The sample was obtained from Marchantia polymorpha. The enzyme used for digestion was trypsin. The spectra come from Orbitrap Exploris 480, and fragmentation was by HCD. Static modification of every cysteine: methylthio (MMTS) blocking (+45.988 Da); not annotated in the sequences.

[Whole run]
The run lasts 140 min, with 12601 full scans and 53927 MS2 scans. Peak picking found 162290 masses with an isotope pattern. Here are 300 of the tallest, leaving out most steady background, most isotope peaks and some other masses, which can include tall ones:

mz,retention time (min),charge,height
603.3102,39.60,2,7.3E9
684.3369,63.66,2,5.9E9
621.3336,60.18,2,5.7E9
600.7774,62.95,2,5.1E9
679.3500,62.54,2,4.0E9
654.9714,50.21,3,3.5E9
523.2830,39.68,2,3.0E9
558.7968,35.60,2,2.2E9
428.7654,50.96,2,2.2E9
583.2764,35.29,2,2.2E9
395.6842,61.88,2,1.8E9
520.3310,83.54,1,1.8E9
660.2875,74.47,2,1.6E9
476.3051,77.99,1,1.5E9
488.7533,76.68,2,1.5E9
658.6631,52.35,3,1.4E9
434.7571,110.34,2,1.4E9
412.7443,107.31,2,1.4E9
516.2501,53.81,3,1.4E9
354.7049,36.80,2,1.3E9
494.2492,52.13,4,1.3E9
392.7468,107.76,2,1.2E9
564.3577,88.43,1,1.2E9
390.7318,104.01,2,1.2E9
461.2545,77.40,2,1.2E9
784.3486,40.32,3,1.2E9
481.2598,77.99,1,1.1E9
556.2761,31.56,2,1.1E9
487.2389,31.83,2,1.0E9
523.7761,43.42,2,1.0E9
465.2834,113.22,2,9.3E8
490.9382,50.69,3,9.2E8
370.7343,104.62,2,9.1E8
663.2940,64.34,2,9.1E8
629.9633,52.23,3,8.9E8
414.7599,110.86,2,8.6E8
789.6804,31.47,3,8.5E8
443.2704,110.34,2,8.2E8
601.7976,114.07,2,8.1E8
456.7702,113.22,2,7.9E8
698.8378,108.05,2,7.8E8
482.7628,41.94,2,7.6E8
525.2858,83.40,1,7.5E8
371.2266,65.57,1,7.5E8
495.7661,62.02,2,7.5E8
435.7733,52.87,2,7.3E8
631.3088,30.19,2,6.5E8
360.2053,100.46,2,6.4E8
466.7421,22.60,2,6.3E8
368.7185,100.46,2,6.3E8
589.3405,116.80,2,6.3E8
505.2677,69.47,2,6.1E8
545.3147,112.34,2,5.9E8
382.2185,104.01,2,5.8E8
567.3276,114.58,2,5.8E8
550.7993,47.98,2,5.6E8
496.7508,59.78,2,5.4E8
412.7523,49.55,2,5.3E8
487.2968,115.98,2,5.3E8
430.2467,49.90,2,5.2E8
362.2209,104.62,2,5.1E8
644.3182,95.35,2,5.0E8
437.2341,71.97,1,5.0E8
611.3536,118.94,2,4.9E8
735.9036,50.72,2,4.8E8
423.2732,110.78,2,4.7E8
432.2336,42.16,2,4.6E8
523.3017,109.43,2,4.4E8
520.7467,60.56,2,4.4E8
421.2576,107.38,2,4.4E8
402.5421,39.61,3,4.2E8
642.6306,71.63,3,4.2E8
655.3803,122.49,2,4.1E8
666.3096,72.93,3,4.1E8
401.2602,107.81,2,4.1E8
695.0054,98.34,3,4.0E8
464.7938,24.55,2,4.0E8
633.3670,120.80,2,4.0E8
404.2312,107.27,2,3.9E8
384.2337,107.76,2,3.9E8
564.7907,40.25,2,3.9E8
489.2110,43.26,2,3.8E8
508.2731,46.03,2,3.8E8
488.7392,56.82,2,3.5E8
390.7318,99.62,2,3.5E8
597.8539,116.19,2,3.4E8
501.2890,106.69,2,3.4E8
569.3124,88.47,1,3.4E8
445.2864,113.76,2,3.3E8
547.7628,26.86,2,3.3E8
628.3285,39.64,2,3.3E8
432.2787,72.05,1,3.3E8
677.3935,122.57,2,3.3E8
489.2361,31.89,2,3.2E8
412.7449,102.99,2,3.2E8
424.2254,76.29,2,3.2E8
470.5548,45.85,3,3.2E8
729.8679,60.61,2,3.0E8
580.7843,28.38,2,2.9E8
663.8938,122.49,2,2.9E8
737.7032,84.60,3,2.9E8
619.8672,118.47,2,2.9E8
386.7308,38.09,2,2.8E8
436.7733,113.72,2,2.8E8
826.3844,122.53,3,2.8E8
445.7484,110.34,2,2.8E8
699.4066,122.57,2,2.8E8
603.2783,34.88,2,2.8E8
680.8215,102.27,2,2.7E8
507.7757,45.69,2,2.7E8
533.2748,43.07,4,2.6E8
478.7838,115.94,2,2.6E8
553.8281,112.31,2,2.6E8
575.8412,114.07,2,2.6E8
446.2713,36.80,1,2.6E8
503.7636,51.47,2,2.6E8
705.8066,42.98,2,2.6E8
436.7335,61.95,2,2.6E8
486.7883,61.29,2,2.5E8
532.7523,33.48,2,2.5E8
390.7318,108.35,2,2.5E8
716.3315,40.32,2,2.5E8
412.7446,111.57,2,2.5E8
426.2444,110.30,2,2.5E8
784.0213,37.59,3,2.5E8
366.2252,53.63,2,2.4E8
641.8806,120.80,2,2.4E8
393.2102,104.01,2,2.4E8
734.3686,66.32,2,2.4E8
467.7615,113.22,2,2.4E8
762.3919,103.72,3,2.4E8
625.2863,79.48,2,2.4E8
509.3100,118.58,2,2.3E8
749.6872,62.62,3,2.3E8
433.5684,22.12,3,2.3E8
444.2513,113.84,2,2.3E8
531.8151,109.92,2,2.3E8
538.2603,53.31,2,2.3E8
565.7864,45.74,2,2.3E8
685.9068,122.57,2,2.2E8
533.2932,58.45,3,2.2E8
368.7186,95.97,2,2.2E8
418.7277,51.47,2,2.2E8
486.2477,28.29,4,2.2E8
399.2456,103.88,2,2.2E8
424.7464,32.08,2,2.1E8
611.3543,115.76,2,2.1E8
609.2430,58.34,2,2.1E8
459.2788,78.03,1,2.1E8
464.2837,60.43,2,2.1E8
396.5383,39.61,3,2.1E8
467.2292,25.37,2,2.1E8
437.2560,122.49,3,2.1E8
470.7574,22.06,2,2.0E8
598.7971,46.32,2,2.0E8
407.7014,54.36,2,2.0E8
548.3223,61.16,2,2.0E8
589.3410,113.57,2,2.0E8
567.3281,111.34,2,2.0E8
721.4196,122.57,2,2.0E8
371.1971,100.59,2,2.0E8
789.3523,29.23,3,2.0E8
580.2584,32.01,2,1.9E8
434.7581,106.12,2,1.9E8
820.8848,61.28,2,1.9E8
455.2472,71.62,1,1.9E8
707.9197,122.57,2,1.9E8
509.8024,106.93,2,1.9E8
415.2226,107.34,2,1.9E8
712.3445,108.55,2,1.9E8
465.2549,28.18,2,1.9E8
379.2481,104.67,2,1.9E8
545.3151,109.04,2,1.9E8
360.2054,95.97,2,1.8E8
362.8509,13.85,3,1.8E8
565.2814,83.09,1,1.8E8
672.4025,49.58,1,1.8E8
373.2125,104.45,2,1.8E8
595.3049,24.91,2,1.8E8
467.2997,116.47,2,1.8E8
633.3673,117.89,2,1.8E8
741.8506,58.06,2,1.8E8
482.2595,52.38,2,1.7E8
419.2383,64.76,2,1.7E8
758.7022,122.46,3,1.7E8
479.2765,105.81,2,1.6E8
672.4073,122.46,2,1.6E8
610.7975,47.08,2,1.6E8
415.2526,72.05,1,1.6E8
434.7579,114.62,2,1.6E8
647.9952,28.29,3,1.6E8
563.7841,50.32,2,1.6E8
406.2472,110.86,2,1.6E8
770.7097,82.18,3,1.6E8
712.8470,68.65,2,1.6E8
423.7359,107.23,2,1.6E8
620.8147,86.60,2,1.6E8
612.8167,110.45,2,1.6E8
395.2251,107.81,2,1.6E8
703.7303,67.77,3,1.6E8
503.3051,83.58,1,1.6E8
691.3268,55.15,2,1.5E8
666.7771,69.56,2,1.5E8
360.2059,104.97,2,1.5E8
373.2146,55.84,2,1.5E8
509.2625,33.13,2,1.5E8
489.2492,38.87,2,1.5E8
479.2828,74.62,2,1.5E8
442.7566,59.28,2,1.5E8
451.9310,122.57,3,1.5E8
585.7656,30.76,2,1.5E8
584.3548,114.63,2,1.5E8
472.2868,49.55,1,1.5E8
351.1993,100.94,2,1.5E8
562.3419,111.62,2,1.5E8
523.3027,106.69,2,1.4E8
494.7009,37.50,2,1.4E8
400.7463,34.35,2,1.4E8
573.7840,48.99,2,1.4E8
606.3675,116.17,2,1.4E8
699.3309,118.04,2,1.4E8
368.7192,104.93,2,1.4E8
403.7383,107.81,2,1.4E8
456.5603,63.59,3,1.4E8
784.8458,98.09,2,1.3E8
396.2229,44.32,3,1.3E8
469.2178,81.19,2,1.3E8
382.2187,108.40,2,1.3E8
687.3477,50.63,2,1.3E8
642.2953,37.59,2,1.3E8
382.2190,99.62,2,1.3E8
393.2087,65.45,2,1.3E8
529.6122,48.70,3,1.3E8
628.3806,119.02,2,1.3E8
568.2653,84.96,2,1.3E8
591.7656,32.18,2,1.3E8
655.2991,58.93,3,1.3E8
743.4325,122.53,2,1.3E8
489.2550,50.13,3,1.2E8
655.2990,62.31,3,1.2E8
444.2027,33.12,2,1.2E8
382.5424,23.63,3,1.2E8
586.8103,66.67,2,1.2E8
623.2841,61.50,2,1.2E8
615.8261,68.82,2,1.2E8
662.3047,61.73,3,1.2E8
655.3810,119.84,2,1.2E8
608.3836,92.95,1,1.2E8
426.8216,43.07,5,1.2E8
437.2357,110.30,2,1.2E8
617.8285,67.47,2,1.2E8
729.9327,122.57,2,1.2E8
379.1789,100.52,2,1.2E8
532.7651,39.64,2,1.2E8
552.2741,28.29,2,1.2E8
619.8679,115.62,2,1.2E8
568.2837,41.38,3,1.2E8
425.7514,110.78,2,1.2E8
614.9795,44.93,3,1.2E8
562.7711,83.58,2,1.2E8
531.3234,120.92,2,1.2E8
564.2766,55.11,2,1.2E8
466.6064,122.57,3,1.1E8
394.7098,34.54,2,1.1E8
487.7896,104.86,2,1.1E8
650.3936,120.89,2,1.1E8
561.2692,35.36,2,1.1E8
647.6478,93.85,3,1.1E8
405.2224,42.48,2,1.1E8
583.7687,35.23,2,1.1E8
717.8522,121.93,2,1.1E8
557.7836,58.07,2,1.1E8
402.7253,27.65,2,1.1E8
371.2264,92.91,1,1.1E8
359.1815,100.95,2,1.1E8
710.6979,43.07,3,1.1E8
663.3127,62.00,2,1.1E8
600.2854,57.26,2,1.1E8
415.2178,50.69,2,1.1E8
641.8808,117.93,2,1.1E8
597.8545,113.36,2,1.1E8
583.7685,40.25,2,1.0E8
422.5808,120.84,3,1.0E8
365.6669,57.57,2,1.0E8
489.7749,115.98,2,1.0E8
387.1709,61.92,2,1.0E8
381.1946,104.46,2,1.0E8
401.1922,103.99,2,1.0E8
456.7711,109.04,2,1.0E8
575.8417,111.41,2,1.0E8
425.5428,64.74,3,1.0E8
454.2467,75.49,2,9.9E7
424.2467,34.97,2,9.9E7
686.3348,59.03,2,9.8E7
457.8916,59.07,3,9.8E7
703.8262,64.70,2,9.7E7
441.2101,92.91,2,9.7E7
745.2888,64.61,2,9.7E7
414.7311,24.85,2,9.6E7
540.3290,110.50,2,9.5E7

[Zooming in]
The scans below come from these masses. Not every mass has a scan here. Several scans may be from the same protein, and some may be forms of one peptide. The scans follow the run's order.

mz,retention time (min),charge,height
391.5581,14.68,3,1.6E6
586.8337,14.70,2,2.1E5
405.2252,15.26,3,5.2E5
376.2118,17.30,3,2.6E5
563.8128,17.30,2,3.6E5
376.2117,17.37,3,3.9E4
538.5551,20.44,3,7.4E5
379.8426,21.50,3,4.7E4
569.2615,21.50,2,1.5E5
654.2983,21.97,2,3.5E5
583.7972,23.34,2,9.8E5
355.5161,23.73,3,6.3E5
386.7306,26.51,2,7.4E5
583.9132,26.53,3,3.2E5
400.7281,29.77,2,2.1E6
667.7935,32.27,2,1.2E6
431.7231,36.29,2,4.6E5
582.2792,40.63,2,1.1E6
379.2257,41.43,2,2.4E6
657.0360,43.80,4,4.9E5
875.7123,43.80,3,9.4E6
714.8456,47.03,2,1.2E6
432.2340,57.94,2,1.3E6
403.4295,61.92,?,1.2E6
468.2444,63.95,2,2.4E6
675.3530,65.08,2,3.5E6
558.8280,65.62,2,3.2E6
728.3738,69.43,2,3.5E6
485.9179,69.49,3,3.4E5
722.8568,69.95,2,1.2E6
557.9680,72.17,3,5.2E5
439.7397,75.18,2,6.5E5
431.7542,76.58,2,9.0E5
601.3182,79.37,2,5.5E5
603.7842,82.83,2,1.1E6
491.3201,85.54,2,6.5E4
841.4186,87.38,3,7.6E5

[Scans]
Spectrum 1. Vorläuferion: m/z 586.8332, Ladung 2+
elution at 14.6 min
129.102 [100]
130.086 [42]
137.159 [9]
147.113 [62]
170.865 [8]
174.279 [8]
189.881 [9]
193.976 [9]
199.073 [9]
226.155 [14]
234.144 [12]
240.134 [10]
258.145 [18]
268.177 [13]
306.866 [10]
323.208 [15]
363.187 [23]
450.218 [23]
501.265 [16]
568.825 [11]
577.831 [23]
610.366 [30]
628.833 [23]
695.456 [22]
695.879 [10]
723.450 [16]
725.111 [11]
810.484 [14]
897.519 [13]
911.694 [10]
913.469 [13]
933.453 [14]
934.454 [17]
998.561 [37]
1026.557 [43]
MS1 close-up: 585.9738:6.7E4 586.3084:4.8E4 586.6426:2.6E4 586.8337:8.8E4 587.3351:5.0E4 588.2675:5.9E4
Interpretation: RKPVEISSEK
Assignment confidence: 98%
Fragment assignments: 147.113 [y1], 363.187 [y3], 450.218 [y4], 610.366 [b5], 723.450 [b6], 810.484 [b7], 897.519 [b8], 1026.557 [b9], 129.102 [y1-H2O], 130.086 [y1-NH3], 258.145 [y2-H2O], 268.177 [b2-NH3], 695.456 [a6], 998.561 [a9], 577.831 [precursor-H2O(2+)], 226.155 [internal KP]

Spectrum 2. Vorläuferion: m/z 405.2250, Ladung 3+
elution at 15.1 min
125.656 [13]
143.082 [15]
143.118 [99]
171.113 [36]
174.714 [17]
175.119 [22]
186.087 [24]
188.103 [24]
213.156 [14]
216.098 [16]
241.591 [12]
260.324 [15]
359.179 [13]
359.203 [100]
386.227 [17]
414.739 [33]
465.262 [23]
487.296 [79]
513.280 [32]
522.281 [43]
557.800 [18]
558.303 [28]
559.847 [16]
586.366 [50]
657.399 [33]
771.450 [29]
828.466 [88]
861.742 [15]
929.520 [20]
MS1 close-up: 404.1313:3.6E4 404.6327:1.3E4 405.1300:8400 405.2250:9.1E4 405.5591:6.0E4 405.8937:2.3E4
Interpretation: VANTGNAVKPSR
Assignment confidence: 99%
Fragment assignments: 175.119 [y1], 359.203 [y3], 487.296 [y4], 586.366 [y5], 657.399 [y6], 771.450 [y7], 386.227 [y7(2+)], 828.466 [y8], 414.739 [y8(2+)], 929.520 [y9], 465.262 [y9(2+)], 522.281 [y10(2+)], 557.800 [y11(2+)], 171.113 [b2], 513.280 [y10-H2O(2+)], 143.118 [a2], 186.087 [internal AN], 188.103 [internal NT-CO], 216.098 [internal NT]

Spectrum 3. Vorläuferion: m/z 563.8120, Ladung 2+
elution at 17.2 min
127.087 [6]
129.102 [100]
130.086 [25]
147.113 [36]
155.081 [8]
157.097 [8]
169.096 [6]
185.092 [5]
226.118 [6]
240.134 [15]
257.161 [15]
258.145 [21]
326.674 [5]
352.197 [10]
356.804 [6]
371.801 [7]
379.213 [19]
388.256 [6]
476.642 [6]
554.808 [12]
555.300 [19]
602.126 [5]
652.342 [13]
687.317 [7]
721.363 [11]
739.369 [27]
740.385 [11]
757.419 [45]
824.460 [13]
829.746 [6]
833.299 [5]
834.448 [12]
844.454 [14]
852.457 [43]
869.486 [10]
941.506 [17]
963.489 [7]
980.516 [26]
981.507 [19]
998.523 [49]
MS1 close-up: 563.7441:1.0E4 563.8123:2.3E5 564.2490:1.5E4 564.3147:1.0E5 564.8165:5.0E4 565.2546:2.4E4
Interpretation: KGPSPQGSLQK
Assignment confidence: 99%
Fragment assignments: 147.113 [y1], 388.256 [y3], 757.419 [y7], 379.213 [y7(2+)], 844.454 [y8], 941.506 [y9], 998.523 [y10], 652.342 [b7], 326.674 [b7(2+)], 739.369 [b8], 852.457 [b9], 980.516 [b10], 129.102 [y1-H2O], 130.086 [y1-NH3], 257.161 [y2-H2O], 258.145 [y2-NH3], 740.385 [y7-NH3], 981.507 [y10-NH3], 169.096 [b2-NH3], 352.197 [b4-H2O], 721.363 [b8-H2O], 834.448 [b9-H2O], 963.489 [b10-NH3], 824.460 [a9], 554.808 [precursor-H2O(2+)], 555.300 [precursor-NH3(2+)], 127.087 [internal GP-CO], 155.081 [internal GP], 157.097 [internal PS-CO], 185.092 [internal PS], 226.118 [internal PQ]

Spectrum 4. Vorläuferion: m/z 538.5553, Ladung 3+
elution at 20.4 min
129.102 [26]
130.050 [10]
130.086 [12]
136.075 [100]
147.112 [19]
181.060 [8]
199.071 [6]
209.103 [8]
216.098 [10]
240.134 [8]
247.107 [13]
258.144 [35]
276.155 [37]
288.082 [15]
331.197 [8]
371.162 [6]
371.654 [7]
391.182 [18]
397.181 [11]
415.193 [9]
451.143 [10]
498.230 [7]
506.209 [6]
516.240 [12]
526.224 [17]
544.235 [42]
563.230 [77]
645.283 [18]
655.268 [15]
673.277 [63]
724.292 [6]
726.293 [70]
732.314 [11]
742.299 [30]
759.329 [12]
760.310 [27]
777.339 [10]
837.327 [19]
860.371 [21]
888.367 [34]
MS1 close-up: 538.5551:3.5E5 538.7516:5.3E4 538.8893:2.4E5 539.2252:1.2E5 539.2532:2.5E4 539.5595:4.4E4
Interpretation: EREEESQYGDDEK
Assignment confidence: 99%
Fragment assignments: 147.112 [y1], 276.155 [y2], 391.182 [y3], 506.209 [y4], 563.230 [y5], 726.293 [y6], 415.193 [b3], 544.235 [b4], 673.277 [b5], 760.310 [b6], 888.367 [b7], 526.224 [b8(2+)], 129.102 [y1-H2O], 130.086 [y1-NH3], 258.144 [y2-H2O], 837.327 [y7-NH3], 397.181 [b3-H2O], 655.268 [b5-H2O], 742.299 [b6-H2O], 371.654 [b6-H2O(2+)], 516.240 [a4], 645.283 [a5], 732.314 [a6], 860.371 [a7], 216.098 [internal SQ], 288.082 [internal GDD], 451.143 [internal YGDD], 136.075 [Imm-Y]

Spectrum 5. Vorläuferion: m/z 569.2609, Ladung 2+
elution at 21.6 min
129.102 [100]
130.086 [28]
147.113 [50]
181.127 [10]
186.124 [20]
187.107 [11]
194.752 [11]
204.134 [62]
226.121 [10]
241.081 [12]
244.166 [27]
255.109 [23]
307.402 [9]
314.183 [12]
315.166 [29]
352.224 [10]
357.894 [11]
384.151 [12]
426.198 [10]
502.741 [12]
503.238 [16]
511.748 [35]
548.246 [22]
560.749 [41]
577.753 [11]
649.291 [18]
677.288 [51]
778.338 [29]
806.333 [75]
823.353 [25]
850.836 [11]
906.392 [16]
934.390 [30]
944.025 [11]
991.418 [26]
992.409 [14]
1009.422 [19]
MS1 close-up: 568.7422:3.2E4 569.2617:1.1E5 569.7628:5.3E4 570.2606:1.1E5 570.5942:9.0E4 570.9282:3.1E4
Interpretation: DREFEEQGK
Assignment confidence: 95%
Fragment assignments: 147.113 [y1], 204.134 [y2], 511.748 [y8(2+)], 548.246 [b4], 677.288 [b5], 806.333 [b6], 934.390 [b7], 991.418 [b8], 129.102 [y1-H2O], 130.086 [y1-NH3], 186.124 [y2-H2O], 187.107 [y2-NH3], 314.183 [y3-H2O], 315.166 [y3-NH3], 502.741 [y8-H2O(2+)], 503.238 [y8-NH3(2+)], 255.109 [b2-NH3], 384.151 [b3-NH3], 649.291 [a5], 778.338 [a6], 906.392 [a7], 560.749 [precursor-NH3(2+)]

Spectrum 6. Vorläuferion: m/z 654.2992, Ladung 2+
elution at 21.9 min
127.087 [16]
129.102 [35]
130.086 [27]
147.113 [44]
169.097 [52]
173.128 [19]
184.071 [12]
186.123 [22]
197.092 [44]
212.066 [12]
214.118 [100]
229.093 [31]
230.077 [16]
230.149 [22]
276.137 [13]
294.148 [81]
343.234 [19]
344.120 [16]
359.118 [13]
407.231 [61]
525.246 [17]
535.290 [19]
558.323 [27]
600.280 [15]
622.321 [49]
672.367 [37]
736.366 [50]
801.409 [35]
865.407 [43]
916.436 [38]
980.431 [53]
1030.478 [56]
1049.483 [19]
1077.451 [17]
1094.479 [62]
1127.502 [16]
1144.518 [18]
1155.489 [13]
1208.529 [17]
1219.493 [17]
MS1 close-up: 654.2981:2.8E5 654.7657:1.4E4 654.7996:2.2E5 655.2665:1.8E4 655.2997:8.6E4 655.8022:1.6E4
Interpretation: VNNDENSQLM(+15.99)K
Assignment confidence: 99%
Fragment assignments: 147.113 [y1], 294.148 [y2], 407.231 [y3], 535.290 [y4], 622.321 [y5], 736.366 [y6], 865.407 [y7], 980.431 [y8], 1094.479 [y9], 1208.529 [y10], 214.118 [b2], 129.102 [y1-H2O], 130.086 [y1-NH3], 230.149 [y2-CH4SO], 276.137 [y2-H2O], 343.234 [y3-CH4SO], 558.323 [y5-CH4SO], 672.367 [y6-CH4SO], 801.409 [y7-CH4SO], 916.436 [y8-CH4SO], 1030.478 [y9-CH4SO], 1077.451 [y9-NH3], 1144.518 [y10-CH4SO], 197.092 [b2-NH3], 186.123 [a2], 229.093 [internal NN], 230.077 [internal ND], 344.120 [internal NND], 359.118 [internal NDE]

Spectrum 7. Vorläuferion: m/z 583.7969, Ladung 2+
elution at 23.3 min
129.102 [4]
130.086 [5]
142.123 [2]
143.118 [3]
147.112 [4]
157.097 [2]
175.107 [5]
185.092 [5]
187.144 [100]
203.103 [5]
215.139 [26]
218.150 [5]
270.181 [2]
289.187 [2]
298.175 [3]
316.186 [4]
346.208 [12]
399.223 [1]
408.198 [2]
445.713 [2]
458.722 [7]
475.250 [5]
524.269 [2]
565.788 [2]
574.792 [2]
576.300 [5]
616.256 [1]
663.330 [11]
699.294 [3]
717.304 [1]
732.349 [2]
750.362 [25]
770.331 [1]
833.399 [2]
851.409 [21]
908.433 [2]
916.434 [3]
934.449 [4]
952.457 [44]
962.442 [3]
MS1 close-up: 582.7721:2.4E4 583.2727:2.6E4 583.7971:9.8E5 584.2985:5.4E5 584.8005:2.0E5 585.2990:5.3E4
Interpretation: TLTTSSTEGAAK
Assignment confidence: 99%
Fragment assignments: 147.112 [y1], 218.150 [y2], 289.187 [y3], 346.208 [y4], 475.250 [y5], 576.300 [y6], 663.330 [y7], 750.362 [y8], 851.409 [y9], 952.457 [y10], 215.139 [b2], 316.186 [b3], 129.102 [y1-H2O], 130.086 [y1-NH3], 732.349 [y8-H2O], 833.399 [y9-H2O], 934.449 [y10-H2O], 524.269 [y11-H2O(2+)], 298.175 [b3-H2O], 399.223 [b4-H2O], 187.144 [a2], 574.792 [precursor-H2O(2+)], 175.107 [internal TT-CO], 185.092 [internal TT-H2O], 203.103 [internal TT]

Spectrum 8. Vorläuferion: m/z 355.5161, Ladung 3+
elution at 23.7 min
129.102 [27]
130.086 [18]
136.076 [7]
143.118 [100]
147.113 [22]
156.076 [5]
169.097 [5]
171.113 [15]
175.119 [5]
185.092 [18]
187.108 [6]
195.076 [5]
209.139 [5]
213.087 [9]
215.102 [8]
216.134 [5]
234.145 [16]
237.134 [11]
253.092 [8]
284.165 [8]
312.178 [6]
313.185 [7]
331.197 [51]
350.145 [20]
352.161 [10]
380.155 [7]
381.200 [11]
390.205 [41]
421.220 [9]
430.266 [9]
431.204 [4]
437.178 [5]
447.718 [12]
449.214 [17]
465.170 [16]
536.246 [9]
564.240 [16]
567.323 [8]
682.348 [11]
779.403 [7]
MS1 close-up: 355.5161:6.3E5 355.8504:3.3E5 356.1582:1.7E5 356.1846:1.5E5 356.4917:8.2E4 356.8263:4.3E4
Interpretation: AVDPDHVPSK
Assignment confidence: 99%
Fragment assignments: 147.113 [y1], 234.145 [y2], 331.197 [y3], 430.266 [y4], 567.323 [y5], 284.165 [y5(2+)], 682.348 [y6], 779.403 [y7], 390.205 [y7(2+)], 447.718 [y8(2+)], 171.113 [b2], 129.102 [y1-H2O], 130.086 [y1-NH3], 216.134 [y2-H2O], 313.185 [y3-H2O], 381.200 [y7-H2O(2+)], 143.118 [a2], 185.092 [internal PS], 187.108 [internal VD-CO], 209.139 [internal HV-CO], 213.087 [internal DP], 215.102 [internal VD], 237.134 [internal HV], 253.092 [internal DH], 350.145 [internal PDH], 352.161 [internal DHV], 421.220 [internal HVPS], 449.214 [internal PDHV], 465.170 [internal DPDH]

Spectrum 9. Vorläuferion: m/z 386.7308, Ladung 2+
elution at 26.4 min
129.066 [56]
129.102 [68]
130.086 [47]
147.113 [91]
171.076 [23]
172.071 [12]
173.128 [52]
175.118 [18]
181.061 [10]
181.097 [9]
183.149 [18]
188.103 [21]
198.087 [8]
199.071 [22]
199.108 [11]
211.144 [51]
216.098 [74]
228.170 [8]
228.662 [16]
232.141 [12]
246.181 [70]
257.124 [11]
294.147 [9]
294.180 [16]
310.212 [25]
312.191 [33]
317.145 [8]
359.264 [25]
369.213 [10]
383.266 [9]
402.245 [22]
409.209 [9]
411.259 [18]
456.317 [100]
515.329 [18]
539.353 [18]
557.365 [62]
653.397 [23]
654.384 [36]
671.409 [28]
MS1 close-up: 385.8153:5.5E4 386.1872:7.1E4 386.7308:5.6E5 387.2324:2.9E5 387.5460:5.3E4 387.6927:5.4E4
Interpretation: TNTPLVK
Assignment confidence: 99%
Fragment assignments: 147.113 [y1], 246.181 [y2], 359.264 [y3], 456.317 [y4], 228.662 [y4(2+)], 557.365 [y5], 671.409 [y6], 216.098 [b2], 317.145 [b3], 129.102 [y1-H2O], 130.086 [y1-NH3], 228.170 [y2-H2O], 539.353 [y5-H2O], 653.397 [y6-H2O], 654.384 [y6-NH3], 198.087 [b2-H2O], 199.071 [b2-NH3], 188.103 [a2], 181.097 [internal TP-H2O], 183.149 [internal PL-CO], 199.108 [internal TP], 211.144 [internal PL], 294.180 [internal TPL-H2O], 310.212 [internal PLV], 312.191 [internal TPL], 411.259 [internal TPLV]

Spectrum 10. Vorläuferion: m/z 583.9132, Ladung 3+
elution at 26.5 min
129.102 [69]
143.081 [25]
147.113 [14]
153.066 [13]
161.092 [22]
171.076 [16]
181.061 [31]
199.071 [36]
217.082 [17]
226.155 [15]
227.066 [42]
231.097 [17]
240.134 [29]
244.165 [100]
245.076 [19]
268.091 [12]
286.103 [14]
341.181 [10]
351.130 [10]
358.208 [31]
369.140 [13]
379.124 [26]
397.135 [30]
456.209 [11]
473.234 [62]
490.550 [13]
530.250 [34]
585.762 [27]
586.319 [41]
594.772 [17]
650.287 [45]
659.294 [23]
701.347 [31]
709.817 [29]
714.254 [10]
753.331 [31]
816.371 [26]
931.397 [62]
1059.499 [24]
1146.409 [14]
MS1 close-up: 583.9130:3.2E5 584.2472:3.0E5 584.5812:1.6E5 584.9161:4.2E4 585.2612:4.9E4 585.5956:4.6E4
Interpretation: EDSTEEKDDDIDNPK
Assignment confidence: 99%
Fragment assignments: 147.113 [y1], 244.165 [y2], 358.208 [y3], 473.234 [y4], 586.319 [y5], 701.347 [y6], 816.371 [y7], 931.397 [y8], 1059.499 [y9], 530.250 [y9(2+)], 594.772 [y10(2+)], 659.294 [y11(2+)], 709.817 [y12(2+)], 753.331 [y13(2+)], 245.076 [b2], 129.102 [y1-H2O], 226.155 [y2-H2O], 341.181 [y3-NH3], 456.209 [y4-NH3], 585.762 [y10-H2O(2+)], 650.287 [y11-H2O(2+)], 227.066 [b2-H2O], 1146.409 [b10-H2O], 217.082 [a2], 231.097 [internal TE]

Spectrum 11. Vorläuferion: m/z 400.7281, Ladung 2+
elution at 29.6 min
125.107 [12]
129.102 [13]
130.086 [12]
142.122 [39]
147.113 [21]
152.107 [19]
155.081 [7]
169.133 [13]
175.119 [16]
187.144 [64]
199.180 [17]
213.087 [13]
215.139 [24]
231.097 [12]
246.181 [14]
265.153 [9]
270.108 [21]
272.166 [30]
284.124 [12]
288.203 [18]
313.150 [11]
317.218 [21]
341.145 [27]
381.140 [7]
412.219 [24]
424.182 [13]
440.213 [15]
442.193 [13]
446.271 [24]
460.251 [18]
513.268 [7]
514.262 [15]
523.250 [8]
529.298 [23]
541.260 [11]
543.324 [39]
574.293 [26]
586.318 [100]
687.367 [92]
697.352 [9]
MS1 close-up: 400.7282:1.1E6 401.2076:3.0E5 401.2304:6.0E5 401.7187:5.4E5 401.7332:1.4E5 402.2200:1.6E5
Interpretation: LTGPDAVK
Assignment confidence: 99%
Fragment assignments: 147.113 [y1], 246.181 [y2], 317.218 [y3], 529.298 [y5], 265.153 [y5(2+)], 586.318 [y6], 687.367 [y7], 215.139 [b2], 129.102 [y1-H2O], 130.086 [y1-NH3], 187.144 [a2], 155.081 [internal GP], 213.087 [internal PD], 270.108 [internal GPD], 284.124 [internal PDA], 341.145 [internal GPDA]

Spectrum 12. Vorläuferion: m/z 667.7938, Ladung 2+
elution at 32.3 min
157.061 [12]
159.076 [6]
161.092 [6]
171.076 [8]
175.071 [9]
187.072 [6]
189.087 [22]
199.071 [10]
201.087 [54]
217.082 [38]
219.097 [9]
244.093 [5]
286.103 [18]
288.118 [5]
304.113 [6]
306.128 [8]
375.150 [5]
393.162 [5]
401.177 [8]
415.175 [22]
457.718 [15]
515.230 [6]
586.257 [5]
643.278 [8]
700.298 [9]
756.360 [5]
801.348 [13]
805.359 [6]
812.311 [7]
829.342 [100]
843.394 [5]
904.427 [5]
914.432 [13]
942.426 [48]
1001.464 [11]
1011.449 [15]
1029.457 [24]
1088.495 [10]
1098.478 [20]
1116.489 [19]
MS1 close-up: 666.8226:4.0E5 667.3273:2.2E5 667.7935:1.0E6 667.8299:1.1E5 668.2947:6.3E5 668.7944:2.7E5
Interpretation: ADQDRNEISSEA
Assignment confidence: 99%
Fragment assignments: 219.097 [y2], 306.128 [y3], 393.162 [y4], 187.072 [b2], 586.257 [b5], 700.298 [b6], 829.342 [b7], 415.175 [b7(2+)], 942.426 [b8], 1029.457 [b9], 515.230 [b9(2+)], 1116.489 [b10], 201.087 [y2-H2O], 288.118 [y3-H2O], 375.150 [y4-H2O], 812.311 [b7-NH3], 1011.449 [b9-H2O], 1098.478 [b10-H2O], 159.076 [a2], 801.348 [a7], 914.432 [a8], 1001.464 [a9], 1088.495 [a10], 157.061 [internal SS-H2O], 175.071 [internal SS], 189.087 [internal SE-CO], 199.071 [internal SE-H2O], 217.082 [internal SE], 244.093 [internal DQ], 286.103 [internal SSE-H2O], 304.113 [internal SSE]

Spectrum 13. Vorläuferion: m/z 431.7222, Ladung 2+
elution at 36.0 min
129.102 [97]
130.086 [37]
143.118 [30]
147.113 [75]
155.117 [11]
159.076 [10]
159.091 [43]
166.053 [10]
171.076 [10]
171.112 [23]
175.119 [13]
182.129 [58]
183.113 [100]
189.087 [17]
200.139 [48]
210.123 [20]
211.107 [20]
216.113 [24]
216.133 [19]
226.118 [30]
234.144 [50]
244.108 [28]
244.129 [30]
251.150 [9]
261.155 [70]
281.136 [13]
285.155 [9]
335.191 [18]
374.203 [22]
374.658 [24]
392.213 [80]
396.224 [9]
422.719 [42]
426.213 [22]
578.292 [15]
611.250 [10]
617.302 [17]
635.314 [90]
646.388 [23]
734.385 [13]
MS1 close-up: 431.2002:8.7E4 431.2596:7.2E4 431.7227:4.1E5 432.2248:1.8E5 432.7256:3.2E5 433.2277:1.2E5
Interpretation: QVGWGTSK
Assignment confidence: 99%
Fragment assignments: 147.113 [y1], 234.144 [y2], 335.191 [y3], 392.213 [y4], 578.292 [y5], 635.314 [y6], 734.385 [y7], 285.155 [b3], 129.102 [y1-H2O], 130.086 [y1-NH3], 216.133 [y2-H2O], 374.203 [y4-H2O], 281.136 [y5-NH3(2+)], 617.302 [y6-H2O], 210.123 [b2-H2O], 211.107 [b2-NH3], 200.139 [a2], 422.719 [precursor-H2O(2+)], 159.076 [internal GT], 171.076 [internal TS-H2O], 189.087 [internal TS], 216.113 [internal GW-CO], 244.108 [internal GW], 159.091 [Imm-W]

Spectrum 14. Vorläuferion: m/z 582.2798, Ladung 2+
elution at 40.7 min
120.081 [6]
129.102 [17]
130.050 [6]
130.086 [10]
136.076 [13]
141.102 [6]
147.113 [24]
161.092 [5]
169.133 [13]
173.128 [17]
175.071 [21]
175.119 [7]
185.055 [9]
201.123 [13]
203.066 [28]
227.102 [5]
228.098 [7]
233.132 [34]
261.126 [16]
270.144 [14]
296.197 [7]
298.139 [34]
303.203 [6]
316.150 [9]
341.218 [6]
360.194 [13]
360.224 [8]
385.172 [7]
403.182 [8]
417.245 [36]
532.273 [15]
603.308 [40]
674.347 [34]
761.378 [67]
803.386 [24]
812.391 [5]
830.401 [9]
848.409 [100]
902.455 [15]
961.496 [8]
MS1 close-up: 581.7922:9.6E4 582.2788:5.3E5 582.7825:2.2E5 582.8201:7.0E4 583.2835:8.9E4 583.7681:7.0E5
Interpretation: DSLSSAADGGGVK
Assignment confidence: 99%
Fragment assignments: 147.113 [y1], 303.203 [y3], 360.224 [y4], 417.245 [y5], 532.273 [y6], 603.308 [y7], 674.347 [y8], 761.378 [y9], 848.409 [y10], 961.496 [y11], 203.066 [b2], 316.150 [b3], 403.182 [b4], 129.102 [y1-H2O], 130.086 [y1-NH3], 830.401 [y10-H2O], 185.055 [b2-H2O], 298.139 [b3-H2O], 385.172 [b4-H2O], 175.071 [a2], 173.128 [internal SL-CO], 201.123 [internal SL]

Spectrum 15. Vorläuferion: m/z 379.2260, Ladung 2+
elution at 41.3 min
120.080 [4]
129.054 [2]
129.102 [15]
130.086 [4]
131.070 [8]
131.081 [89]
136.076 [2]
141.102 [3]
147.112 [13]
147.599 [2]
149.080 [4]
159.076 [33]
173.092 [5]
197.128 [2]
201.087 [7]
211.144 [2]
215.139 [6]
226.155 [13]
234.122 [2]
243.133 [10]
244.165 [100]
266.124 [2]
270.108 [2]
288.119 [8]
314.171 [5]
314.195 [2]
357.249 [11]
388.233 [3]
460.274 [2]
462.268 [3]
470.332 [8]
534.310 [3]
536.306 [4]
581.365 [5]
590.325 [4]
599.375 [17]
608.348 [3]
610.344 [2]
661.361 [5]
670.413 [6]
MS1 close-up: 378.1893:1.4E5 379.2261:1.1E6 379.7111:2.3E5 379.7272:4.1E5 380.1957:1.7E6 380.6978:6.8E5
Interpretation: SAELLPK
Assignment confidence: 99%
Fragment assignments: 147.112 [y1], 244.165 [y2], 357.249 [y3], 470.332 [y4], 599.375 [y5], 670.413 [y6], 159.076 [b2], 288.119 [b3], 129.102 [y1-H2O], 130.086 [y1-NH3], 226.155 [y2-H2O], 581.365 [y5-H2O], 270.108 [b3-H2O], 131.081 [a2], 173.092 [internal AE-CO], 201.087 [internal AE], 211.144 [internal LP], 215.139 [internal EL-CO], 243.133 [internal EL], 314.171 [internal AEL]

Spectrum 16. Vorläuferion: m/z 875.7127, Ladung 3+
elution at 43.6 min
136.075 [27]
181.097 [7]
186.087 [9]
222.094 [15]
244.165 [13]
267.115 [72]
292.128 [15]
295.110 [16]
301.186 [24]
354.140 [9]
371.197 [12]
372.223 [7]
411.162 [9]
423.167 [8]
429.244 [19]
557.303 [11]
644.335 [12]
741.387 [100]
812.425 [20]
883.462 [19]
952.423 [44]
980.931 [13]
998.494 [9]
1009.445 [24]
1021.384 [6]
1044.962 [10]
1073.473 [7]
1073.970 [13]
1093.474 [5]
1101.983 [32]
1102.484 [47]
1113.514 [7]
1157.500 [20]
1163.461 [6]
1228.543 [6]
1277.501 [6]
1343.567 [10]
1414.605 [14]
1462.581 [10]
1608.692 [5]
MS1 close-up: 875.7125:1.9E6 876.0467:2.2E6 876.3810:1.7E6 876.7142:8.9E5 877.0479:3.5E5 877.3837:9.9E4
Interpretation: MYQGGAGGPPTGHADDDDAAPSGAGAGPK
Assignment confidence: 99%
Fragment assignments: 244.165 [y2], 301.186 [y3], 372.223 [y4], 429.244 [y5], 557.303 [y7], 644.335 [y8], 741.387 [y9], 371.197 [y9(2+)], 812.425 [y10], 883.462 [y11], 998.494 [y12], 1113.514 [y13], 1228.543 [y14], 1343.567 [y15], 1414.605 [y16], 1608.692 [y18], 952.423 [y21(2+)], 980.931 [y22(2+)], 1009.445 [y23(2+)], 1044.962 [y24(2+)], 1073.473 [y25(2+)], 1101.983 [y26(2+)], 295.110 [b2], 423.167 [b3], 1093.474 [y26-NH3(2+)], 1157.500 [y27-NH3(2+)], 267.115 [a2], 186.087 [internal QG], 292.128 [internal YQ], 136.075 [Imm-Y], 1073.970 [y25(2+)+i], 1102.484 [y26(2+)+i]

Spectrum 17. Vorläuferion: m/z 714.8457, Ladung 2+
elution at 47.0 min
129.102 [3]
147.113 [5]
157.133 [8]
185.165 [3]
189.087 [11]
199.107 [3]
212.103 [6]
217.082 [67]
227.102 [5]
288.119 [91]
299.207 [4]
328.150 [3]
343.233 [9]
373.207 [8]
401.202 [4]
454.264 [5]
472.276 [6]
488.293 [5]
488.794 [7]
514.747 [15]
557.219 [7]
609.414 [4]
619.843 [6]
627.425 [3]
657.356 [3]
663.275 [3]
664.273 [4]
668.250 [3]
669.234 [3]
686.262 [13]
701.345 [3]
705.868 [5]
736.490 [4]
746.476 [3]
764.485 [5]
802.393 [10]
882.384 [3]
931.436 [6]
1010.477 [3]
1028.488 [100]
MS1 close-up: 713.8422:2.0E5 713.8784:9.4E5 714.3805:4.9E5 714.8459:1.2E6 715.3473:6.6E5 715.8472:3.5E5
Interpretation: SEAIPETNDEPVK
Assignment confidence: 99%
Fragment assignments: 147.113 [y1], 343.233 [y3], 472.276 [y4], 701.345 [y6], 802.393 [y7], 931.436 [y8], 1028.488 [y9], 514.747 [y9(2+)], 217.082 [b2], 288.119 [b3], 401.202 [b4], 129.102 [y1-H2O], 454.264 [y4-H2O], 1010.477 [y9-H2O], 189.087 [a2], 373.207 [a4], 199.107 [internal PE-CO], 227.102 [internal PE], 328.150 [internal PET], 557.219 [internal PETND], 686.262 [internal PETNDE]

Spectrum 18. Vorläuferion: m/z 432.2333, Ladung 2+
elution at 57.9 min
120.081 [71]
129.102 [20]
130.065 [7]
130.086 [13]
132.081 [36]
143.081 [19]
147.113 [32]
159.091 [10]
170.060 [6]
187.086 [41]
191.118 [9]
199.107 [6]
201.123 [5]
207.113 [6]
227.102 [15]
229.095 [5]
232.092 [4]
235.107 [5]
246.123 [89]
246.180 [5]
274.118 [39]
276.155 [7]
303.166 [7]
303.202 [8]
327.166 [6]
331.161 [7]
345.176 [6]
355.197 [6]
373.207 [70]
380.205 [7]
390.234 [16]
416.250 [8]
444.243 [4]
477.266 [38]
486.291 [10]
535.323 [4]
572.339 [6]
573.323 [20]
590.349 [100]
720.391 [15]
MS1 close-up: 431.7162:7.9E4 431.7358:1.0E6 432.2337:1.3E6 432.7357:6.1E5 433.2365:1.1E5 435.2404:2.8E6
Interpretation: SWLSSGVK
Assignment confidence: 99%
Fragment assignments: 147.113 [y1], 246.180 [y2], 303.202 [y3], 390.234 [y4], 477.266 [y5], 590.349 [y6], 274.118 [b2], 129.102 [y1-H2O], 130.086 [y1-NH3], 373.207 [y4-NH3], 572.339 [y6-H2O], 573.323 [y6-NH3], 380.205 [y7-NH3(2+)], 246.123 [a2], 201.123 [internal LS], 232.092 [internal SSG], 331.161 [internal SSGV], 345.176 [internal LSSG], 159.091 [Imm-W]

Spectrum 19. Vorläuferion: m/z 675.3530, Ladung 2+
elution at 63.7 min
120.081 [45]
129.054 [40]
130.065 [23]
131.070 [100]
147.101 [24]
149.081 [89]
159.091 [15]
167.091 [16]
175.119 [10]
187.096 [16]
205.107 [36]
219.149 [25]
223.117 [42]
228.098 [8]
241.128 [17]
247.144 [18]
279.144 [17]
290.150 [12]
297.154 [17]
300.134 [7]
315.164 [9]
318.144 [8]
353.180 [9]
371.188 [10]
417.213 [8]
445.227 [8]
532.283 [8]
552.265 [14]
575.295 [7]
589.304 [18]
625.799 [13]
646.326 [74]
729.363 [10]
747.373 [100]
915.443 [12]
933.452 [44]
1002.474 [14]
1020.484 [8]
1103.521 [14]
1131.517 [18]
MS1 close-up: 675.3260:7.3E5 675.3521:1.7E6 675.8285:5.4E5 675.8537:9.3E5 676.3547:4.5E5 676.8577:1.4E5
Interpretation: unidentified

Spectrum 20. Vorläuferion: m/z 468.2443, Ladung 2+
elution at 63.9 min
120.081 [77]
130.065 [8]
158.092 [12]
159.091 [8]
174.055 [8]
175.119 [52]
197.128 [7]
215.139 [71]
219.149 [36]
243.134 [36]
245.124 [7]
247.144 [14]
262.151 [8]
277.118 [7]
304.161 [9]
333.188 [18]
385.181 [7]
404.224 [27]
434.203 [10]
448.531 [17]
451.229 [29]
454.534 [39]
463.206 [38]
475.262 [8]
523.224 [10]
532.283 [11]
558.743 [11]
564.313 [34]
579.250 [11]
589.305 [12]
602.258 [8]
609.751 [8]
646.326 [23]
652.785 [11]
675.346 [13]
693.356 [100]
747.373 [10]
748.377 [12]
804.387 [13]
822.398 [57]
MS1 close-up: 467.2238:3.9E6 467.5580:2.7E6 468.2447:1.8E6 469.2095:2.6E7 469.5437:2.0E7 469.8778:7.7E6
Interpretation: LEEIFER
Assignment confidence: 99%
Fragment assignments: 175.119 [y1], 304.161 [y2], 451.229 [y3], 564.313 [y4], 693.356 [y5], 822.398 [y6], 243.134 [b2], 158.092 [y1-NH3], 434.203 [y3-NH3], 675.346 [y5-H2O], 804.387 [y6-H2O], 215.139 [a2], 277.118 [internal FE], 120.081 [Imm-F]

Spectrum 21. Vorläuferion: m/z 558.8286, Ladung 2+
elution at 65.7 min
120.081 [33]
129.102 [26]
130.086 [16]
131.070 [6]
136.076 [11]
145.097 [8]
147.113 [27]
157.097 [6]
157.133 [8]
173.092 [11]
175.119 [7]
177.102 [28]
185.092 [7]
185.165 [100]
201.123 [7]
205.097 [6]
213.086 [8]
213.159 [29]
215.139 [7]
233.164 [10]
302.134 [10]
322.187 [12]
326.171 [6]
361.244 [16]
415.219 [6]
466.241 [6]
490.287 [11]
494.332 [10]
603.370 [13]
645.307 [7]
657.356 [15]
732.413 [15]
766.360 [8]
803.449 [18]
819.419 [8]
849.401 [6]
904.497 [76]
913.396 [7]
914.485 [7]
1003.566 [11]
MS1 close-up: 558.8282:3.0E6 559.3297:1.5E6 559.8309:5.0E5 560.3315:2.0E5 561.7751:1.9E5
Interpretation: IVTAEIETLK
Assignment confidence: 99%
Fragment assignments: 147.113 [y1], 361.244 [y3], 490.287 [y4], 603.370 [y5], 732.413 [y6], 803.449 [y7], 904.497 [y8], 1003.566 [y9], 213.159 [b2], 129.102 [y1-H2O], 130.086 [y1-NH3], 185.165 [a2], 145.097 [internal TA-CO], 173.092 [internal TA], 201.123 [internal VT], 215.139 [internal TL], 302.134 [internal TAE], 415.219 [internal TAEI]

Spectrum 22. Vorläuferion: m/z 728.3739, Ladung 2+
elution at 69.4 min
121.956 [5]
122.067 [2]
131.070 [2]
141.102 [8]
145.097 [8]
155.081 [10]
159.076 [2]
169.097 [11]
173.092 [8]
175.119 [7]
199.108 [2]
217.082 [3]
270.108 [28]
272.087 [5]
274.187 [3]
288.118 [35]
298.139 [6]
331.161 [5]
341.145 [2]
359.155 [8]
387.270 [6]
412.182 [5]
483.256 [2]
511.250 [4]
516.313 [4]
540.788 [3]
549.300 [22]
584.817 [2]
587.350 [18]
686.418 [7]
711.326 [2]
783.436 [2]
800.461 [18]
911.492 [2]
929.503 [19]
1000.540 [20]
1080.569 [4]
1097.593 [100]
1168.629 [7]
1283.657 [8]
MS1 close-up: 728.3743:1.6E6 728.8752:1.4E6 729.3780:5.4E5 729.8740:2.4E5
Interpretation: ATDAPAENVAEIVR
Assignment confidence: 99%
Fragment assignments: 175.119 [y1], 274.187 [y2], 387.270 [y3], 516.313 [y4], 587.350 [y5], 686.418 [y6], 800.461 [y7], 929.503 [y8], 1000.540 [y9], 1097.593 [y10], 549.300 [y10(2+)], 1168.629 [y11], 584.817 [y11(2+)], 1283.657 [y12], 173.092 [b2], 288.118 [b3], 359.155 [b4], 783.436 [y7-NH3], 911.492 [y8-H2O], 1080.569 [y10-NH3], 540.788 [y10-NH3(2+)], 155.081 [b2-H2O], 270.108 [b3-H2O], 341.145 [b4-H2O], 145.097 [a2], 331.161 [a4], 141.102 [internal AP-CO], 169.097 [internal AP], 217.082 [internal TD], 298.139 [internal PAE], 412.182 [internal PAEN], 511.250 [internal PAENV]

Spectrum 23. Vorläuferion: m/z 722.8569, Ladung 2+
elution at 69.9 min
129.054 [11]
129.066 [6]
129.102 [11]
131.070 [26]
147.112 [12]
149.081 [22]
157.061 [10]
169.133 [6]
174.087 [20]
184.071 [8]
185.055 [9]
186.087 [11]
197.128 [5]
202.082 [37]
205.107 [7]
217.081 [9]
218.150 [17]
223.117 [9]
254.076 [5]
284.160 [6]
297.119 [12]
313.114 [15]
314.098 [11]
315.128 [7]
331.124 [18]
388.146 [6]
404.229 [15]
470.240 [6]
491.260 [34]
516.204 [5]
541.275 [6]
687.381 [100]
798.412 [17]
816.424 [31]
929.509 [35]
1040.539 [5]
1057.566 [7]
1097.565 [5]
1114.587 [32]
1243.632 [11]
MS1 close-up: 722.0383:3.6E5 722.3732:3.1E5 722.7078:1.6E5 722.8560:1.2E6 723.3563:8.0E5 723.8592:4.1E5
Interpretation: NSEGQLEPVSWAK
Assignment confidence: 99%
Fragment assignments: 147.112 [y1], 218.150 [y2], 404.229 [y3], 491.260 [y4], 687.381 [y6], 816.424 [y7], 929.509 [y8], 1057.566 [y9], 1114.587 [y10], 1243.632 [y11], 202.082 [b2], 331.124 [b3], 388.146 [b4], 516.204 [b5], 129.102 [y1-H2O], 798.412 [y7-H2O], 1040.539 [y9-NH3], 1097.565 [y10-NH3], 184.071 [b2-H2O], 185.055 [b2-NH3], 313.114 [b3-H2O], 314.098 [b3-NH3], 174.087 [a2], 169.133 [internal PV-CO], 186.087 [internal GQ], 197.128 [internal PV], 217.081 [internal SE], 284.160 [internal PVS], 297.119 [internal EGQ-H2O], 315.128 [internal EGQ], 470.240 [internal PVSW], 541.275 [internal PVSWA]

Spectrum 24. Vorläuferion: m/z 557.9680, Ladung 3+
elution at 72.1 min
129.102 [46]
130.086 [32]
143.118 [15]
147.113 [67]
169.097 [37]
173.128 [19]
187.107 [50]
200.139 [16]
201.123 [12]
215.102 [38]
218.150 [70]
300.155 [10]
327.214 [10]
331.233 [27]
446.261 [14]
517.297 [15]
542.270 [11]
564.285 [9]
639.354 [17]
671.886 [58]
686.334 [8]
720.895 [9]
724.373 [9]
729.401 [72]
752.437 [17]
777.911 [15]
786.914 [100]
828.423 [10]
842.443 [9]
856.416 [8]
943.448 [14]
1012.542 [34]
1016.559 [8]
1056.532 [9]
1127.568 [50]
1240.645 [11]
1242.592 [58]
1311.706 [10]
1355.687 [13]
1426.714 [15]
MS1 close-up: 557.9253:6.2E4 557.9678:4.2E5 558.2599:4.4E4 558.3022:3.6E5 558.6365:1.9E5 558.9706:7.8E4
Interpretation: VDDGIRPTTSLADLAK
Assignment confidence: 99%
Fragment assignments: 147.113 [y1], 218.150 [y2], 331.233 [y3], 446.261 [y4], 517.297 [y5], 1016.559 [y10], 671.886 [y13(2+)], 729.401 [y14(2+)], 786.914 [y15(2+)], 215.102 [b2], 129.102 [y1-H2O], 130.086 [y1-NH3], 200.139 [y2-H2O], 201.123 [y2-NH3], 777.911 [y15-H2O(2+)], 187.107 [a2], 300.155 [internal PTT], 327.214 [internal GIR]

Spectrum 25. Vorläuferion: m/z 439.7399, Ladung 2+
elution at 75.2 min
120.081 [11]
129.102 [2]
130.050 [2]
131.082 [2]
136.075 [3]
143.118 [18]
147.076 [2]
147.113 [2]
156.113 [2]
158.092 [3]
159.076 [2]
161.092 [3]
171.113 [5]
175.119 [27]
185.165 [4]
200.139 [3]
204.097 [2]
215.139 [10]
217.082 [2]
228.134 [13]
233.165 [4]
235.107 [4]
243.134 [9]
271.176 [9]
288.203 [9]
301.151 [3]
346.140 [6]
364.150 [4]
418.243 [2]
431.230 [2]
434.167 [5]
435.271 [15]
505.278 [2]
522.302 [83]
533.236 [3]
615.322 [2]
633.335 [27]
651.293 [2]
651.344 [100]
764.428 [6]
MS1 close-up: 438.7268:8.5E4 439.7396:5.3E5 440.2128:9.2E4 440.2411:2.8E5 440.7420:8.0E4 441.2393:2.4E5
Interpretation: GGLESFIR
Assignment confidence: 99%
Fragment assignments: 175.119 [y1], 288.203 [y2], 435.271 [y3], 522.302 [y4], 651.344 [y5], 764.428 [y6], 228.134 [b3], 158.092 [y1-NH3], 271.176 [y2-NH3], 418.243 [y3-NH3], 505.278 [y4-NH3], 633.335 [y5-H2O], 200.139 [a3], 431.230 [precursor-NH3(2+)], 143.118 [internal GL-CO], 171.113 [internal GL], 215.139 [internal LE-CO], 217.082 [internal ES], 235.107 [internal SF], 243.134 [internal LE], 346.140 [internal ESF-H2O], 364.150 [internal ESF], 120.081 [Imm-F]

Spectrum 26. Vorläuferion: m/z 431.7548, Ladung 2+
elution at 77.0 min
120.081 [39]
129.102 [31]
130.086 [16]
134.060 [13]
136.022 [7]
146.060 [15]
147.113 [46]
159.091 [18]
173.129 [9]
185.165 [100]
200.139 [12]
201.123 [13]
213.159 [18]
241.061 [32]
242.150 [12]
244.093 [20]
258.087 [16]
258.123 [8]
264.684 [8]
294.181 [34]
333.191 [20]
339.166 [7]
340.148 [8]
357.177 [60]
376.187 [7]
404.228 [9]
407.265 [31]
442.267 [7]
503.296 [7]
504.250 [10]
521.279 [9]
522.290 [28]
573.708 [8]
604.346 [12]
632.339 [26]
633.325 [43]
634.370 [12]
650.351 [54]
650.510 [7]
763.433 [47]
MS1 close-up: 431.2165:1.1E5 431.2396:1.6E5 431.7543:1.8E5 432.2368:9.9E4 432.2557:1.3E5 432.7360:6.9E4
Interpretation: VLQDLFK
Assignment confidence: 99%
Fragment assignments: 147.113 [y1], 294.181 [y2], 407.265 [y3], 522.290 [y4], 650.351 [y5], 763.433 [y6], 213.159 [b2], 129.102 [y1-H2O], 130.086 [y1-NH3], 632.339 [y5-H2O], 633.325 [y5-NH3], 185.165 [a2], 242.150 [internal LQ], 244.093 [internal QD], 357.177 [internal LQD], 376.187 [internal DLF], 120.081 [Imm-F]

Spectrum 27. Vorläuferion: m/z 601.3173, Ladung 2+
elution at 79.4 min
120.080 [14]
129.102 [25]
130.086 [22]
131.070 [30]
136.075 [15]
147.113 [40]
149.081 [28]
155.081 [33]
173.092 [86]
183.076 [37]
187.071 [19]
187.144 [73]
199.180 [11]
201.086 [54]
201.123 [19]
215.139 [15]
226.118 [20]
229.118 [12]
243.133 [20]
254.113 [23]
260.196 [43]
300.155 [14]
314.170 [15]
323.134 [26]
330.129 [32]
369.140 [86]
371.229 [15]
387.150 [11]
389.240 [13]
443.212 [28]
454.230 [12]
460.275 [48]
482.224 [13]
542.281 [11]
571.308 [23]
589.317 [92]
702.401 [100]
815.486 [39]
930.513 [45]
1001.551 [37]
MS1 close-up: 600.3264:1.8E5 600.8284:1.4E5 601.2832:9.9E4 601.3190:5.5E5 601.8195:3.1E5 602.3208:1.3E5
Interpretation: EAADLIEAEIK
Assignment confidence: 99%
Fragment assignments: 147.113 [y1], 260.196 [y2], 389.240 [y3], 460.275 [y4], 589.317 [y5], 702.401 [y6], 815.486 [y7], 930.513 [y8], 1001.551 [y9], 201.086 [b2], 387.150 [b4], 129.102 [y1-H2O], 130.086 [y1-NH3], 371.229 [y3-H2O], 571.308 [y5-H2O], 183.076 [b2-H2O], 254.113 [b3-H2O], 369.140 [b4-H2O], 482.224 [b5-H2O], 173.092 [a2], 187.071 [internal AD], 201.123 [internal DL-CO], 215.139 [internal IE-CO], 229.118 [internal DL], 243.133 [internal IE], 300.155 [internal ADL], 314.170 [internal IEA], 330.129 [internal EAE], 443.212 [internal IEAE]

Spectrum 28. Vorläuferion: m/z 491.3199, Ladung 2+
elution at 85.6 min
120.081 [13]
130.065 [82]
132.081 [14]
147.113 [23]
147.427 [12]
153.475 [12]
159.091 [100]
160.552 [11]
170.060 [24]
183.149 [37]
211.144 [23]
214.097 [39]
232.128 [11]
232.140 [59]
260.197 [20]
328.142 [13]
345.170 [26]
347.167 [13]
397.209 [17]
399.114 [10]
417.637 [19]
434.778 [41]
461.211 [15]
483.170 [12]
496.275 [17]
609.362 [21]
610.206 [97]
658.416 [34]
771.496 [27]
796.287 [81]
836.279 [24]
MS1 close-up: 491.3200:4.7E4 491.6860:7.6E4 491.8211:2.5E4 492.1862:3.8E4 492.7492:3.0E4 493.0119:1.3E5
Interpretation: LPLDAVIIK
Assignment confidence: 90%
Fragment assignments: 147.113 [y1], 260.197 [y2], 658.416 [y6], 771.496 [y7], 434.778 [y8(2+)], 211.144 [b2], 609.362 [b6], 183.149 [a2], 397.209 [internal PLDA], 496.275 [internal PLDAV]
Another precursor seems to contribute: WWCNDGR [z=2] - 232.140 [y2], 347.167 [y3], 461.211 [y4], 610.206 [y5], 796.287 [y6]

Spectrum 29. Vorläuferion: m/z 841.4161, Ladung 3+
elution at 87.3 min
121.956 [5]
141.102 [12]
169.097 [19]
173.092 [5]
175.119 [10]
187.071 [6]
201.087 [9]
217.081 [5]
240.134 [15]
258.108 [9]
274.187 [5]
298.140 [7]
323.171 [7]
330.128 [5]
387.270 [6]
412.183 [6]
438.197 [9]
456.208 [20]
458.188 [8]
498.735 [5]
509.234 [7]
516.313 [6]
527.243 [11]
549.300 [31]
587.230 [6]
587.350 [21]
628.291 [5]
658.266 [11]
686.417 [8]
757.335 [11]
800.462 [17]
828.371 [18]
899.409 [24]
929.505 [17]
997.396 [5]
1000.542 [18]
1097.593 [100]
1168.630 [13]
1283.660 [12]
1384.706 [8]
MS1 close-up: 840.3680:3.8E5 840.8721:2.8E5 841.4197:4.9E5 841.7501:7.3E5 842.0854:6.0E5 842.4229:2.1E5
Against scan 22, this peptide measures about 1066.49 Da heavier. Shared peaks include that scan's y6, y7, y8, y9, y10, y10(2+), y11 and y12.
Interpretation: AEGAEEAVAAPAATDAPAENVAEIVR
Assignment confidence: 99%
Fragment assignments: 175.119 [y1], 274.187 [y2], 387.270 [y3], 516.313 [y4], 587.350 [y5], 686.417 [y6], 800.462 [y7], 929.505 [y8], 1000.542 [y9], 1097.593 [y10], 549.300 [y10(2+)], 1168.630 [y11], 1283.660 [y12], 1384.706 [y13], 201.087 [b2], 258.108 [b3], 458.188 [b5], 587.230 [b6], 658.266 [b7], 757.335 [b8], 828.371 [b9], 899.409 [b10], 173.092 [a2], 141.102 [internal AP-CO], 169.097 [internal AP], 187.071 [internal EG], 217.081 [internal TD], 240.134 [internal AAP], 298.140 [internal PAE], 330.128 [internal AEE], 412.183 [internal PAEN], 456.208 [internal PAATD], 527.243 [internal PAATDA]

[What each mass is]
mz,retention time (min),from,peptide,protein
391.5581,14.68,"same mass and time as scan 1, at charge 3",RKPVEISSEK,Clathrin/coatomer adaptor adaptin-like N-terminal domain-containing protein (A0AAF6B8C6)
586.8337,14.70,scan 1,RKPVEISSEK,Clathrin/coatomer adaptor adaptin-like N-terminal domain-containing protein (A0AAF6B8C6)
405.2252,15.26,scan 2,VANTGNAVKPSR,Clathrin/coatomer adaptor adaptin-like N-terminal domain-containing protein (A0AAF6B8C6)
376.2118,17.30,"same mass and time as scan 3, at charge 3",KGPSPQGSLQK,Clathrin/coatomer adaptor adaptin-like N-terminal domain-containing protein (A0AAF6B8C6)
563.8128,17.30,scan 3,KGPSPQGSLQK,Clathrin/coatomer adaptor adaptin-like N-terminal domain-containing protein (A0AAF6B8C6)
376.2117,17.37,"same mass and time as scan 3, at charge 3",KGPSPQGSLQK,Clathrin/coatomer adaptor adaptin-like N-terminal domain-containing protein (A0AAF6B8C6)
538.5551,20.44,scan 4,EREEESQYGDDEK,Uncharacterized protein (A0A176W730)
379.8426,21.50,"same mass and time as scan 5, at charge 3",DREFEEQGK,Myb-like domain-containing protein (A0A176W286)
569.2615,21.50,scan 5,DREFEEQGK,Myb-like domain-containing protein (A0A176W286)
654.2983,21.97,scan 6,VNNDENSQLM(+15.99)K,Uncharacterized protein (A0A176W730)
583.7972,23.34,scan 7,TLTTSSTEGAAK,Uncharacterized protein (A0A176W730)
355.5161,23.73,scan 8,AVDPDHVPSK,Uncharacterized protein (A0A176W9B3)
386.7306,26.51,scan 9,TNTPLVK,"NADH dehydrogenase [ubiquinone] iron-sulfur protein 1, mitochondrial (A0A176VNQ2)"
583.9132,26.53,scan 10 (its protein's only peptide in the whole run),EDSTEEKDDDIDNPK,ZZ-type domain-containing protein (A0A176WEE7) (rests on one peptide)
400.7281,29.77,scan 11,LTGPDAVK,Uncharacterized protein (A0AAF6BAG4)
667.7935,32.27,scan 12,ADQDRNEISSEA,Smr domain-containing protein (A0AAF6AMY9)
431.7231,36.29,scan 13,QVGWGTSK,Clathrin/coatomer adaptor adaptin-like N-terminal domain-containing protein (A0AAF6B8C6)
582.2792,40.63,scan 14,DSLSSAADGGGVK,Myb-like domain-containing protein (A0A176W286)
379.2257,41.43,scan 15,SAELLPK,Uncharacterized protein (A0A176W9B3)
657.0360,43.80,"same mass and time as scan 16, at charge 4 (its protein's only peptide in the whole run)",MYQGGAGGPPTGHADDDDAAPSGAGAGPK,Uncharacterized protein (A0A2R6XGV7) (rests on one peptide)
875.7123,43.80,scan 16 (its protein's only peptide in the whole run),MYQGGAGGPPTGHADDDDAAPSGAGAGPK,Uncharacterized protein (A0A2R6XGV7) (rests on one peptide)
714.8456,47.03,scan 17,SEAIPETNDEPVK,Protein disulfide-isomerase (A0AAF6B162)
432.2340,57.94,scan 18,SWLSSGVK,Smr domain-containing protein (A0AAF6AMY9)
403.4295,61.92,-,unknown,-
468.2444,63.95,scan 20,LEEIFER,Uncharacterized protein (A0A176W730)
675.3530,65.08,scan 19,unknown,-
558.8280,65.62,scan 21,IVTAEIETLK,Clathrin/coatomer adaptor adaptin-like N-terminal domain-containing protein (A0AAF6B8C6)
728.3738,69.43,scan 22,ATDAPAENVAEIVR,Acyl carrier protein (A0A176VNJ3)
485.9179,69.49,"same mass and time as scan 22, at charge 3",ATDAPAENVAEIVR,Acyl carrier protein (A0A176VNJ3)
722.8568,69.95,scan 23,NSEGQLEPVSWAK,"NADH dehydrogenase [ubiquinone] iron-sulfur protein 1, mitochondrial (A0A176VNQ2)"
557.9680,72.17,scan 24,VDDGIRPTTSLADLAK,acetyl-CoA C-acyltransferase (A0A176WKD8)
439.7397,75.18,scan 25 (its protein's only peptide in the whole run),GGLESFIR,Arf-GAP domain-containing protein (A0A176WIJ5) (rests on one peptide)
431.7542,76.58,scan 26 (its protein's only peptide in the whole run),VLQDLFK,Poly [ADP-ribose] polymerase (A0A176VF79) (rests on one peptide)
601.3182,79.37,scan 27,EAADLIEAEIK,Acyl carrier protein (A0A176VNJ3)
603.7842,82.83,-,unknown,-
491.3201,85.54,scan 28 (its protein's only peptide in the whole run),LPLDAVIIK,Uncharacterized protein (A0AAF6AR83) (rests on one peptide)
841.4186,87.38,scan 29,AEGAEEAVAAPAATDAPAENVAEIVR,Acyl carrier protein (A0A176VNJ3)

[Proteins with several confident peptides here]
- Scans 1, 2, 3, 13 and 21: 5 peptides of Clathrin/coatomer adaptor adaptin-like N-terminal domain-containing protein (Mp_4g10170, A0AAF6B8C6). These scans cover residues 4-11, 32-41, 773-782, 798-809 and 957-967 of its 991 residues.
- Scans 4, 6, 7 and 20: 4 peptides of Uncharacterized protein (AXG93_223s1080, A0A176W730). These scans cover residues 141-153, 205-211 and 370-392 of its 551 residues.
- Scans 5 and 14: 2 peptides of Myb-like domain-containing protein (AXG93_4009s1140, A0A176W286). These scans cover residues 98-110 and 138-146 of its 559 residues.
- Scans 8 and 15: 2 peptides of Uncharacterized protein (AXG93_1862s1080, A0A176W9B3). These scans cover residues 188-194 and 625-634 of its 746 residues.
- Scans 9 and 23: 2 peptides of NADH dehydrogenase [ubiquinone] iron-sulfur protein 1, mitochondrial (AXG93_2423s1290, A0A176VNQ2). These scans cover residues 190-196 and 395-407 of its 793 residues.
- Scans 12 and 18: 2 peptides of Smr domain-containing protein (Mp_1g08510, A0AAF6AMY9). These scans cover residues 750-769 of its 769 residues.
- Scans 22, 27 and 29: 3 peptides of Acyl carrier protein (AXG93_4697s1140, A0A176VNJ3). These scans cover residues 38-63 and 121-131 of its 134 residues.